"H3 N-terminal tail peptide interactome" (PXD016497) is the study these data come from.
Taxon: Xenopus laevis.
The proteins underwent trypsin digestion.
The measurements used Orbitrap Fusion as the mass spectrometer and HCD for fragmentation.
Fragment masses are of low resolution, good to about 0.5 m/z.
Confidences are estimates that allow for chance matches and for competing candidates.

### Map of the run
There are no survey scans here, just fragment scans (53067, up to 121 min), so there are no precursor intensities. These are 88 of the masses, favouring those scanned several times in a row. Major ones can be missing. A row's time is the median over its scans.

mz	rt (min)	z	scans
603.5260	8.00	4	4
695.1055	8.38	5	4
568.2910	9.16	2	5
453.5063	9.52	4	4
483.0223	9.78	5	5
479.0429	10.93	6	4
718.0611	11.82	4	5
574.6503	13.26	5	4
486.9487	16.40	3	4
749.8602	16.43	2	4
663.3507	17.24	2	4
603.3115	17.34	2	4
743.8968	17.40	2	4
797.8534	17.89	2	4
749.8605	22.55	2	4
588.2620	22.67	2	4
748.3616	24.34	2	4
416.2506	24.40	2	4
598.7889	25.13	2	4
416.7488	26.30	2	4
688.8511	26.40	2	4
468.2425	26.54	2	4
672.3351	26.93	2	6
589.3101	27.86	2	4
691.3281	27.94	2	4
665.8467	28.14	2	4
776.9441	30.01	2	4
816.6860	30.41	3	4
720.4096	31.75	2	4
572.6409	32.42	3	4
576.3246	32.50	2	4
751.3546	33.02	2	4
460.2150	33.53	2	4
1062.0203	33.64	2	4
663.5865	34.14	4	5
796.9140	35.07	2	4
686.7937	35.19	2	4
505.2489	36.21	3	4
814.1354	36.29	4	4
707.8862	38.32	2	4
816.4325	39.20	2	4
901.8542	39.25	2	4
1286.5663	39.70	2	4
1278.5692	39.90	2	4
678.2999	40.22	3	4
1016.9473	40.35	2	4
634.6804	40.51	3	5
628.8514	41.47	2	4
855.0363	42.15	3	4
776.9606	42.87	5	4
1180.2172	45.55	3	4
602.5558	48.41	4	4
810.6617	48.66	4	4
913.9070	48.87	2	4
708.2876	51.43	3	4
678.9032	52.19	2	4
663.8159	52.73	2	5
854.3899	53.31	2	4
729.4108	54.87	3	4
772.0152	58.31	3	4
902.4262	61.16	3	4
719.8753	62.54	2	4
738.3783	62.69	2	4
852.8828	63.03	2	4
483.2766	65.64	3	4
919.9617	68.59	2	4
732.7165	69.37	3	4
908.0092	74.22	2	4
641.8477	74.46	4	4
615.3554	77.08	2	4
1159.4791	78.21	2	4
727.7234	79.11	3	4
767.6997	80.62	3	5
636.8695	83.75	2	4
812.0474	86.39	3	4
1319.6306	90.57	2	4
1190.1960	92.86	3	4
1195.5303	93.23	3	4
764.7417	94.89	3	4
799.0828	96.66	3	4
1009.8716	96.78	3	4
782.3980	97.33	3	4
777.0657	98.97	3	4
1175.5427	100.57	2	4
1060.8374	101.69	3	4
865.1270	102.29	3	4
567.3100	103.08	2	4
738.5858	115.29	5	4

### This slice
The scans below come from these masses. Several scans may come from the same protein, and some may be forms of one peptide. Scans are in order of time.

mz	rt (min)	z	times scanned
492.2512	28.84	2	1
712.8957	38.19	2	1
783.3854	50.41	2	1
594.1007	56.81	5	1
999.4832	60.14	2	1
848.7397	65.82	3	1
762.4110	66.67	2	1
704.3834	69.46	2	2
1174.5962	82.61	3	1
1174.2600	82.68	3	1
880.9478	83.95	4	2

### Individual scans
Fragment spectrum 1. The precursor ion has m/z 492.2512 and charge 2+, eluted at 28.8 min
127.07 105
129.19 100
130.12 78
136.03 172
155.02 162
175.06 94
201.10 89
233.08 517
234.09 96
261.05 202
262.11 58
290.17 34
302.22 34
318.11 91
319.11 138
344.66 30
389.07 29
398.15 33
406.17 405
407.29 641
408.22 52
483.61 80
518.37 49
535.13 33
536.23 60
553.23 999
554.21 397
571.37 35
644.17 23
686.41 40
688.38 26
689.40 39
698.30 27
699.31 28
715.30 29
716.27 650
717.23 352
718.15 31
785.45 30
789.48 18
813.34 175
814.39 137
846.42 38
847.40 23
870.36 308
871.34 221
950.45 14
Interpretation: LGPYFSGSR
Match confidence: 99%
Source protein: Zona pellucida sperm-binding protein 3 (zp3.S, Q91728)
Fragment annotation: y(1) at 175.06 | y(2) at 262.11 | y(3) at 319.11 | y(4) at 406.17 | y(5) at 553.23 | y(6) at 716.27 | y(7) at 813.34 | y(7)(2+) at 407.29 | y(8) at 870.36 | y(3)-NH3 at 302.22 | y(4)-NH3 at 389.07 | y(5)-H2O at 535.13 | y(5)-NH3 at 536.23 | y(6)-H2O at 698.30 | y(6)-NH3 at 699.31 | y(7)-H2O(2+) at 398.15 | imm Y at 136.03 | y(5) iso1 at 554.21 | y(6) iso1 at 717.23 | y(8) iso1 at 871.34

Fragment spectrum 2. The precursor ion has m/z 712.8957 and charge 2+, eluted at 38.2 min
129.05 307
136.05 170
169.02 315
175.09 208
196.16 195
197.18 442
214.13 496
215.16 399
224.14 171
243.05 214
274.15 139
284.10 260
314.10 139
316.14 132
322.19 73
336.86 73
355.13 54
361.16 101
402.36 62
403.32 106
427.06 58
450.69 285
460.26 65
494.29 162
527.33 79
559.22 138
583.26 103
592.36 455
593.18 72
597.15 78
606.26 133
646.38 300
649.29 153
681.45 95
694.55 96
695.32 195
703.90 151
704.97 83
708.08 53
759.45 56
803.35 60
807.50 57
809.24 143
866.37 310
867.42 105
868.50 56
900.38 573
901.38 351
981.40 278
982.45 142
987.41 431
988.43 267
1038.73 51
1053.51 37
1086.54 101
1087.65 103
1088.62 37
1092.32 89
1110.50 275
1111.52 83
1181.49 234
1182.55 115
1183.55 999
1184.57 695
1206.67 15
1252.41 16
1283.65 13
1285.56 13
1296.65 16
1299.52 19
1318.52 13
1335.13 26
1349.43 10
Interpretation: QLPVSPQNTVSVR
Match confidence: 99%
Source protein: Zona pellucida sperm-binding protein 3 (zp3.S, Q91728)
Fragment annotation: y(1) at 175.09 | y(2) at 274.15 | y(3) at 361.16 | y(4) at 460.26 | y(7) at 803.35 | y(7)(2+) at 402.36 | y(8) at 900.38 | y(8)(2+) at 450.69 | y(9) at 987.41 | y(9)(2+) at 494.29 | y(10) at 1086.54 | y(11) at 1183.55 | y(11)(2+) at 592.36 | y(12) at 1296.65 | y(11)-H2O(2+) at 583.26 | b(2)-H2O at 224.14 | b(3)-NH3 at 322.19 | a(2) at 214.13 | parent-H2O(2+) at 703.90 | y(8) iso1 at 901.38 | y(9) iso1 at 988.43 | y(11) iso1 at 1184.57

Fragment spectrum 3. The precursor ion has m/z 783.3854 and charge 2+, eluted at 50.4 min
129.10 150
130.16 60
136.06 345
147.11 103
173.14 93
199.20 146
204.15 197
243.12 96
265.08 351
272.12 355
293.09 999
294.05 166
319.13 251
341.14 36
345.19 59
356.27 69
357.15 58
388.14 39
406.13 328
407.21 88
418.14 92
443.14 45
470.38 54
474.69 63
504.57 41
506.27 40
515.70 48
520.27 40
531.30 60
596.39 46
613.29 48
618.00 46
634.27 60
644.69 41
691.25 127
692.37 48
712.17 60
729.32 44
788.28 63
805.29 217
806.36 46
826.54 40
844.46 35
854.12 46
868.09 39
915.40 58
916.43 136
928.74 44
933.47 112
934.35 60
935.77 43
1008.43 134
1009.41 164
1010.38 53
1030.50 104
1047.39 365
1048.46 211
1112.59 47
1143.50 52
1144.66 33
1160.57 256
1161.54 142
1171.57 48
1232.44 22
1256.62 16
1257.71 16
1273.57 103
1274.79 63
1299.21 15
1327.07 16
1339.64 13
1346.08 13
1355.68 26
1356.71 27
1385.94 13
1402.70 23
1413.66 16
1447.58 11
Interpretation: YEIINQNGCLVDGK
Match confidence: 99%
Source protein: Zona pellucida sperm-binding protein 3 (zp3.S, Q91728)
Fragment annotation: y(1) at 147.11 | y(2) at 204.15 | y(3) at 319.13 | y(4) at 418.14 | y(5) at 531.30 | y(6) at 634.27 | y(7) at 691.25 | y(8) at 805.29 | y(9) at 933.47 | y(10) at 1047.39 | y(11) at 1160.57 | y(12) at 1273.57 | b(2) at 293.09 | b(3) at 406.13 | y(1)-H2O at 129.10 | y(8)-NH3 at 788.28 | y(9)-NH3 at 916.43 | y(10)-NH3 at 1030.50 | y(11)-NH3 at 1143.50 | y(12)-NH3 at 1256.62 | b(3)-H2O at 388.14 | a(2) at 265.08 | b(3) iso1 at 407.21 | y(7) iso1 at 692.37 | y(8) iso1 at 806.36 | y(9) iso1 at 934.35 | y(10) iso1 at 1048.46 | y(11)-NH3 iso1 at 1144.66 | y(11) iso1 at 1161.54

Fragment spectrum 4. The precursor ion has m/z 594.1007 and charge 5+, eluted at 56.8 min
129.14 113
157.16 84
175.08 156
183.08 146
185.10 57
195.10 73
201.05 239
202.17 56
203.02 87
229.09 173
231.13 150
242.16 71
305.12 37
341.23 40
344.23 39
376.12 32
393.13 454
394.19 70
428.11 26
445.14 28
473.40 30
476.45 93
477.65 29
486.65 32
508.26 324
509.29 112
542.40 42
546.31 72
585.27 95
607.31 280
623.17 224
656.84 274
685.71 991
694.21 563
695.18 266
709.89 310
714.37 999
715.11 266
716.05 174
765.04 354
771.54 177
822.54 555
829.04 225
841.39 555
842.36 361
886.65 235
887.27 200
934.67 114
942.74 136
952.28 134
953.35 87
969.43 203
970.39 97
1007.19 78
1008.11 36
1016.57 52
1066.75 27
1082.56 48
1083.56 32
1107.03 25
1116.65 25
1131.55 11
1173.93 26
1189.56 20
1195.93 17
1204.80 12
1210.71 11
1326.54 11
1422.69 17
Interpretation: LDDSSSAFRSPRPQPDKLQFSVDAFR
Match confidence: 99%
Source protein: Zona pellucida sperm-binding protein 3 (zp3.S, Q91728)
Fragment annotation: y(1) at 175.08 | y(3) at 393.13 | y(4) at 508.26 | y(5) at 607.31 | y(6) at 694.21 | y(7) at 841.39 | y(8) at 969.43 | y(9) at 1082.56 | y(10) at 1210.71 | y(12) at 1422.69 | b(2) at 229.09 | b(3) at 344.23 | y(1)-H2O at 157.16 | y(2)-NH3 at 305.12 | y(3)-NH3 at 376.12 | a(2) at 201.05 | b(17)(2+) or y(16)-NH3(2+) at 942.74 | y(3) iso1 at 394.19 | y(4) iso1 at 509.29 | y(6) iso1 at 695.18 | y(7) iso1 at 842.36 | y(8) iso1 at 970.39 | y(9) iso1 at 1083.56

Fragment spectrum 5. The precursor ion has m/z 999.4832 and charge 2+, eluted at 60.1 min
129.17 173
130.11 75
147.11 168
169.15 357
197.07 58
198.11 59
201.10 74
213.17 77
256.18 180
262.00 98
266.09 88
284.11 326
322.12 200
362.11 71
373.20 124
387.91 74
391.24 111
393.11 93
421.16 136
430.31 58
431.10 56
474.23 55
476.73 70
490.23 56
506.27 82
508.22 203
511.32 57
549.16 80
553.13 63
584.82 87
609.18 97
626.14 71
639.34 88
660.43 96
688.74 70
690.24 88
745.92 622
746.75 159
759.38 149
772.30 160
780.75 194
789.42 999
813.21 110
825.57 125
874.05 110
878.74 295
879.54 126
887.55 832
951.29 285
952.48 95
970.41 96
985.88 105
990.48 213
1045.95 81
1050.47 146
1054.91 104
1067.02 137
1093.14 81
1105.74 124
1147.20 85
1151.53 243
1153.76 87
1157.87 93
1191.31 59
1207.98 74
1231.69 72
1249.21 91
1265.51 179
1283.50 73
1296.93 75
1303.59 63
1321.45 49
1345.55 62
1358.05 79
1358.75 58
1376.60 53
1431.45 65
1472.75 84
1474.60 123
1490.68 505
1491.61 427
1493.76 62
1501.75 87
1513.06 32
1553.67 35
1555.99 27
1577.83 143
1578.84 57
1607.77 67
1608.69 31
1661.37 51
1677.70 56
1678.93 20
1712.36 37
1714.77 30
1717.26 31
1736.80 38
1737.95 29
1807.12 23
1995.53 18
Interpretation: (-17.03)-QLPVSPQNTVSVRCDEDK
Match confidence: 99%
Source protein: Zona pellucida sperm-binding protein 3 (zp3.S, Q91728)
Fragment annotation: y(1) at 147.11 | y(2) at 262.00 | y(3) at 391.24 | y(4) at 506.27 | y(5) at 609.18 | y(8) at 951.29 | y(9) at 1050.47 | y(10) at 1151.53 | y(11) at 1265.51 | y(13) at 1490.68 | y(13)(2+) at 745.92 | y(14) at 1577.83 | y(14)(2+) at 789.42 | y(16)(2+) at 887.55 | b(3) at 322.12 | b(4) at 421.16 | b(5) at 508.22 | b(15) at 1607.77 | b(16) at 1736.80 | y(3)-H2O at 373.20 | y(12)-NH3 at 1376.60 | b(5)-H2O at 490.23 | a(2) at 197.07 | parent-H2O(2+) at 990.48 | y(8) iso1 at 952.48 | y(13) iso1 at 1491.61 | y(14) iso1 at 1578.84 | b(15) iso1 at 1608.69 | b(16) iso1 at 1737.95

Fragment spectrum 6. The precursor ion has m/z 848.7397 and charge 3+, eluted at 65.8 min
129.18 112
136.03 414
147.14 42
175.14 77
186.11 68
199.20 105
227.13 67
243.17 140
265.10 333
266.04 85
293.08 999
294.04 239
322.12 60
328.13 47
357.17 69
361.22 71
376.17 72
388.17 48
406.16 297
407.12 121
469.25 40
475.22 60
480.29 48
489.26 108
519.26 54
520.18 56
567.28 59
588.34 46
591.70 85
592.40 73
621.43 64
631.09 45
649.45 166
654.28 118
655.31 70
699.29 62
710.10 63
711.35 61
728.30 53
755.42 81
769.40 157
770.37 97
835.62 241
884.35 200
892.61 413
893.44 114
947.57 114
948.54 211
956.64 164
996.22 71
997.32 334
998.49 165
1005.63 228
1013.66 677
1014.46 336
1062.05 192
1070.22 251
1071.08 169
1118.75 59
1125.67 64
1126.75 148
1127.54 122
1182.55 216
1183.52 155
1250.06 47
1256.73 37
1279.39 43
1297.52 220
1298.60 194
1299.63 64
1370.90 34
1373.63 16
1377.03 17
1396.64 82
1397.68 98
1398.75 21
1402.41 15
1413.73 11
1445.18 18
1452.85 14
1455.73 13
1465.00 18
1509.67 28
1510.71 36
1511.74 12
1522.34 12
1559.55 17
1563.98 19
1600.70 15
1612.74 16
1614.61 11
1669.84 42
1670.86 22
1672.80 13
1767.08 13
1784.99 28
Compared with scan 3, this peptide measures about 978.44 Da heavier. The peaks in common include that scan's b(2) and b(3). Moved by the same mass: scan 3's y(1) to 1125.67 (y(10) here), y(2) to 1182.55 (y(11) here), y(3) to 1297.52 (y(12) here), y(4) to 1396.64 (y(13) here), y(5) to 1509.67 (y(14) here).
Interpretation: YEIINQNGCLVDGKLDDSSSAFR
Match confidence: 99%
Source protein: Zona pellucida sperm-binding protein 3 (zp3.S, Q91728)
Fragment annotation: y(1) at 175.14 | y(2) at 322.12 | y(4) at 480.29 | y(5) at 567.28 | y(6) at 654.28 | y(7) at 769.40 | y(8) at 884.35 | y(9) at 997.32 | y(10) at 1125.67 | y(11) at 1182.55 | y(11)(2+) at 591.70 | y(12) at 1297.52 | y(12)(2+) at 649.45 | y(13) at 1396.64 | y(13)(2+) at 699.29 | y(14) at 1509.67 | y(14)(2+) at 755.42 | y(15) at 1612.74 | y(16) at 1669.84 | y(16)(2+) at 835.62 | y(17)(2+) at 892.61 | y(18)(2+) at 956.64 | y(19)(2+) at 1013.66 | y(20)(2+) at 1070.22 | y(21)(2+) at 1126.75 | b(2) at 293.08 | b(3) at 406.16 | b(4) at 519.26 | y(3)-NH3 at 376.17 | y(18)-H2O(2+) at 947.57 | b(3)-H2O at 388.17 | a(2) at 265.10 | imm Y at 136.03 | y(7) iso1 at 770.37 | y(9) iso1 at 998.49 | y(11) iso1 at 1183.52 | y(12) iso1 at 1298.60 | y(16) iso1 at 1670.86

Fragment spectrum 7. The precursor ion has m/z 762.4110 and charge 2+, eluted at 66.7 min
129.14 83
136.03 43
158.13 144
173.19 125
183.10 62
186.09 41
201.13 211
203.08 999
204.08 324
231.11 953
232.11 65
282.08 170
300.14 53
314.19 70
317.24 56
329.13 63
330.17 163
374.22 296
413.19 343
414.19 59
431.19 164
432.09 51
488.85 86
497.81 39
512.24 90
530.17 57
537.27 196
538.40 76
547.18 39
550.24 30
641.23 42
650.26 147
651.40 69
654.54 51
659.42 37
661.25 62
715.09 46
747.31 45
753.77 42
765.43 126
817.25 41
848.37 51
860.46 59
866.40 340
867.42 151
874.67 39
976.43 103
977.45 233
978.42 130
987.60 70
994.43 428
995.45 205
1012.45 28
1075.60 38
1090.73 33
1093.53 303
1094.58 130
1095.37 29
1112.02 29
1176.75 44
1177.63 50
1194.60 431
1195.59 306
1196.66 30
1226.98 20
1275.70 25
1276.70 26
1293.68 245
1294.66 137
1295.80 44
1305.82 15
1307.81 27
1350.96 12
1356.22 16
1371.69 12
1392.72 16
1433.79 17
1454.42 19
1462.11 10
Interpretation: MVVTVQTDLYGIGK
Match confidence: 99%
Source protein: Zona pellucida sperm-binding protein 3 (zp3.S, Q91728)
Fragment annotation: y(3) at 317.24 | y(4) at 374.22 | y(5) at 537.27 | y(6) at 650.26 | y(7) at 765.43 | y(8) at 866.40 | y(9) at 994.43 | y(9)(2+) at 497.81 | y(10) at 1093.53 | y(10)(2+) at 547.18 | y(11) at 1194.60 | y(12) at 1293.68 | y(13) at 1392.72 | b(2) at 231.11 | b(3) at 330.17 | b(4) at 431.19 | b(5) at 530.17 | b(9) at 987.60 | y(1)-H2O at 129.14 | y(2)-H2O at 186.09 | y(3)-NH3 at 300.14 | y(7)-H2O at 747.31 | y(8)-H2O at 848.37 | y(9)-H2O at 976.43 | y(9)-NH3 at 977.45 | y(9)-H2O(2+) at 488.85 | y(10)-H2O at 1075.60 | y(11)-NH3 at 1177.63 | y(12)-H2O at 1275.70 | y(12)-NH3 at 1276.70 | b(4)-H2O at 413.19 | b(5)-H2O at 512.24 | b(6)-NH3 at 641.23 | a(2) at 203.08 | imm Y at 136.03 | b(4) iso1 at 432.09 | y(5) iso1 at 538.40 | y(6) iso1 at 651.40 | y(8) iso1 at 867.42 | y(9)-NH3 iso1 at 978.42 | y(9) iso1 at 995.45 | y(10) iso1 at 1094.58 | y(11) iso1 at 1195.59 | y(12) iso1 at 1294.66

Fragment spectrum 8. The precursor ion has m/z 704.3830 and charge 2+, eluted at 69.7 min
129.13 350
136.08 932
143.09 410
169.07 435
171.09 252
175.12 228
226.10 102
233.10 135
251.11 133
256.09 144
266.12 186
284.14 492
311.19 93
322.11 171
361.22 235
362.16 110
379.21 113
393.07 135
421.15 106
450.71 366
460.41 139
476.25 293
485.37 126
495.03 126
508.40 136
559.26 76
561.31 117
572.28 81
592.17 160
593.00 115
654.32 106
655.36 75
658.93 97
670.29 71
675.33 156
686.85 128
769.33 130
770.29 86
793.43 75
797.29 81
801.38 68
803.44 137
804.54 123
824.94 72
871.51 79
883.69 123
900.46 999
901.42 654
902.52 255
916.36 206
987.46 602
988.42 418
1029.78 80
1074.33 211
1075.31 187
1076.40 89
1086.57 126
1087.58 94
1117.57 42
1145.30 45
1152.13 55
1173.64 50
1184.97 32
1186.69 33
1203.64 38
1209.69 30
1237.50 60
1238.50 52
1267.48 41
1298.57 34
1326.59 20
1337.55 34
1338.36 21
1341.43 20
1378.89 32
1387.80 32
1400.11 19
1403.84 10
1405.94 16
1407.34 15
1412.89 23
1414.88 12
Compared with scan 2, this peptide measures about 17.03 Da lighter. Recurring here: that scan's y(1), y(3), y(4), y(7), y(8), y(8)(2+), y(9) and y(10).
Interpretation: (-17.03)-QLPVSPQNTVSVR
Match confidence: 99%
Source protein: Zona pellucida sperm-binding protein 3 (zp3.S, Q91728)
Fragment annotation: y(1) at 175.12 | y(3) at 361.22 | y(4) at 460.41 | y(5) at 561.31 | y(6) at 675.33 | y(7) at 803.44 | y(8) at 900.46 | y(8)(2+) at 450.71 | y(9) at 987.46 | y(10) at 1086.57 | b(3) at 322.11 | b(4) at 421.15 | b(5) at 508.40 | y(2)-H2O at 256.09 | y(9)-H2O(2+) at 485.37 | b(11)-NH3 at 1117.57 | y(8) iso1 at 901.42 | y(9) iso1 at 988.42 | y(10) iso1 at 1087.58

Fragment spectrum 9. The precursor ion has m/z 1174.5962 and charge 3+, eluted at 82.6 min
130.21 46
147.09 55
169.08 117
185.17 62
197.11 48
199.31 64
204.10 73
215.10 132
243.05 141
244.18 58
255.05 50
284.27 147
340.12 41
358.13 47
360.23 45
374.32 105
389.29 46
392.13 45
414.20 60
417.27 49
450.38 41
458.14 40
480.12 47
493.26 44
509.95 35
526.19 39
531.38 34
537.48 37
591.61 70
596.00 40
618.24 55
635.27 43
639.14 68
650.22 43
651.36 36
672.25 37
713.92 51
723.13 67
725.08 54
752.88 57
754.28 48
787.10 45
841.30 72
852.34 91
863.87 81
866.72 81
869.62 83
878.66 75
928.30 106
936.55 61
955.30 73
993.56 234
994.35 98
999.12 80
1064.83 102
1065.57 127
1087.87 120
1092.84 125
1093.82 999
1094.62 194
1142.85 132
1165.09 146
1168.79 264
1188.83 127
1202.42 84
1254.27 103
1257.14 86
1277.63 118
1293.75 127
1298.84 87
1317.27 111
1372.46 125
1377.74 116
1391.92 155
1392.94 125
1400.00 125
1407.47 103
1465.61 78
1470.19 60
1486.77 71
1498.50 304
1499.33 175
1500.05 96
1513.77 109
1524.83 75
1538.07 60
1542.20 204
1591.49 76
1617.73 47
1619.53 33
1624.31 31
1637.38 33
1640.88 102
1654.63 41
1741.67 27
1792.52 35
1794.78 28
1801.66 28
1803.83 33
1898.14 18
Interpretation: Q(+0.98)LPVSPQNTVSVRCDEDKMVVTVQTDLYGIGK with an M+1 precursor
Match confidence: 90%
Source protein: Zona pellucida sperm-binding protein 3 (zp3.S, Q91728)
Fragment annotation: y(1) at 147.09 | y(2) at 204.10 | y(4) at 374.32 | y(5) at 537.48 | y(8) at 866.72 | y(12) at 1293.75 | y(27)(2+) at 1498.50 | y(28)(2+) at 1542.20 | y(29)(2+) at 1591.49 | b(2) at 243.05 | b(3) at 340.12 | b(5) at 526.19 | b(10) at 1065.57 | b(19)(2+) at 1064.83 | y(1)-NH3 at 130.21 | a(2) at 215.10 | y(10) or y(30)(3+) at 1093.82

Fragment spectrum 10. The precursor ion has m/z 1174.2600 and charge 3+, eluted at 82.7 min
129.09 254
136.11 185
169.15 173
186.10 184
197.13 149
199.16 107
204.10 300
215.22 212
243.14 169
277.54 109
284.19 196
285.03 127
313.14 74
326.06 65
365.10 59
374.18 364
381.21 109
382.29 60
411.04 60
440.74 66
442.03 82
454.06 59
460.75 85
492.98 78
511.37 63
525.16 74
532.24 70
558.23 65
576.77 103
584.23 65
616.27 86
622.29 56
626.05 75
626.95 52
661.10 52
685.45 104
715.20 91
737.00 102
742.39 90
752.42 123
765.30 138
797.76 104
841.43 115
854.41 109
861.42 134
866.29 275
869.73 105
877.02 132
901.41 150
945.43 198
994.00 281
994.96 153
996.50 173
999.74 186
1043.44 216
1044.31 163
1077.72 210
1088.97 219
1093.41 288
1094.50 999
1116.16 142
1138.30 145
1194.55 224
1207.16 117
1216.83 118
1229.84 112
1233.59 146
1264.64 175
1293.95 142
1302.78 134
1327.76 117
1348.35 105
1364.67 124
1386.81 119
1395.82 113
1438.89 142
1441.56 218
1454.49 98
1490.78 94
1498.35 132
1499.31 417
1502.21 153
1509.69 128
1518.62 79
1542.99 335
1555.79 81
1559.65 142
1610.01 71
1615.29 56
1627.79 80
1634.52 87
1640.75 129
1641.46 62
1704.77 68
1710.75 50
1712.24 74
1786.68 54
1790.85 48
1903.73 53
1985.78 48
Against scan 7, this peptide measures about 1996.95 Da heavier. The peaks in common include that scan's y(4), y(7), y(8), y(10) and y(11).
Interpretation: Q(+0.98)LPVSPQNTVSVRCDEDKMVVTVQTDLYGIGK
Match confidence: 75%
Alternatives: QLPVSPQN(+0.98)TVSVRCDEDKMVVTVQTDLYGIGK, probability 5%
Source protein: Zona pellucida sperm-binding protein 3 (zp3.S, Q91728), if the peptide is right
Fragment annotation, taking the likeliest candidate: y(2) at 204.10 | y(4) at 374.18 | y(7) at 765.30 | y(8) at 866.29 | y(10) at 1093.41 | y(11) at 1194.55 | y(27)(2+) at 1498.35 | b(2) at 243.14 | b(18)(2+) at 999.74 | y(1)-H2O at 129.09 | y(2)-H2O at 186.10 | b(12)-H2O at 1233.59 | a(2) at 215.22 | imm Y at 136.11

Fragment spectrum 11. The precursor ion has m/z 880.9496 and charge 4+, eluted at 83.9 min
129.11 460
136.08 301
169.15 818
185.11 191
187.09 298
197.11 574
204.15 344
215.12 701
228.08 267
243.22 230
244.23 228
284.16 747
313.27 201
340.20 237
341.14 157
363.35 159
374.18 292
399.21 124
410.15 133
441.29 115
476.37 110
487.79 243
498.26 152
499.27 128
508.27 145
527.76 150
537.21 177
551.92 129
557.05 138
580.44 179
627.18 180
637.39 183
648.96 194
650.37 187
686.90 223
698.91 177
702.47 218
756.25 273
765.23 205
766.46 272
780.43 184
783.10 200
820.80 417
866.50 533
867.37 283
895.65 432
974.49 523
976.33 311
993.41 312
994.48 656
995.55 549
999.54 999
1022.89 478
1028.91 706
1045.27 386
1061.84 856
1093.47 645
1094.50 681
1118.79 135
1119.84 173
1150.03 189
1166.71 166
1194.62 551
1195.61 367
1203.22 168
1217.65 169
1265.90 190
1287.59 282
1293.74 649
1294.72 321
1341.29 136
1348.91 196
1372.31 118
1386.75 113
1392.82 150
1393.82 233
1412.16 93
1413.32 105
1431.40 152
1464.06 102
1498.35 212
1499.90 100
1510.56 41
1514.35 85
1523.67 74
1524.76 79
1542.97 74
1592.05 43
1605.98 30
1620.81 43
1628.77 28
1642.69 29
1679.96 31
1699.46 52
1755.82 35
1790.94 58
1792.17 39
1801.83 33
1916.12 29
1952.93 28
Against scan 7, this peptide measures about 1996.96 Da heavier. Shared peaks include scan 7's y(5), y(6), y(8), y(9), y(10), y(11), y(12) and y(13).
Interpretation: Q(+0.98)LPVSPQNTVSVRCDEDKMVVTVQTDLYGIGK
Match confidence: 99%
Source protein: Zona pellucida sperm-binding protein 3 (zp3.S, Q91728)
Fragment annotation: y(2) at 204.15 | y(4) at 374.18 | y(5) at 537.21 | y(6) at 650.37 | y(8) at 866.50 | y(9) at 994.48 | y(10) at 1093.47 | y(11) at 1194.62 | y(12) at 1293.74 | y(13) at 1392.82 | y(27)(2+) at 1498.35 | b(2) at 243.22 | b(3) at 340.20 | b(18)(2+) at 999.54 | y(1)-H2O at 129.11 | y(2)-NH3 at 187.09 | b(5)-H2O at 508.27 | a(2) at 215.12 | imm Y at 136.08 | y(8) iso1 at 867.37 | y(11) iso1 at 1195.61 | y(12) iso1 at 1294.72

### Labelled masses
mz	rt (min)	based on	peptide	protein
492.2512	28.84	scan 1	LGPYFSGSR	zp3.S
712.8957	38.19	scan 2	QLPVSPQNTVSVR	zp3.S
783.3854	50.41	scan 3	YEIINQNGCLVDGK	zp3.S
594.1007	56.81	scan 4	LDDSSSAFRSPRPQPDKLQFSVDAFR	zp3.S
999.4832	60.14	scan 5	(-17.03)-QLPVSPQNTVSVRCDEDK	zp3.S
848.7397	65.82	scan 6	YEIINQNGCLVDGKLDDSSSAFR	zp3.S
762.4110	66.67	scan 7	MVVTVQTDLYGIGK	zp3.S
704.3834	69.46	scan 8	(-17.03)-QLPVSPQNTVSVR	zp3.S
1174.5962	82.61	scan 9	Q(+0.98)LPVSPQNTVSVRCDEDKMVVTVQTDLYGIGK with an M+1 precursor	zp3.S
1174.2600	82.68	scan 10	Q(+0.98)LPVSPQNTVSVRCDEDKMVVTVQTDLYGIGK (uncertain)	zp3.S, if the peptide is right
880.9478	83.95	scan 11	Q(+0.98)LPVSPQNTVSVRCDEDKMVVTVQTDLYGIGK	zp3.S

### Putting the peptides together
- Scans 1, 2, 3, 4, 5, 6, 7, 8, 9 and 11: 8 peptides of Zona pellucida sperm-binding protein 3 (zp3.S, Q91728). These scans cover residues 62-93, 258-297 and 365-373 of its 460 residues. Scan 10 may belong here too.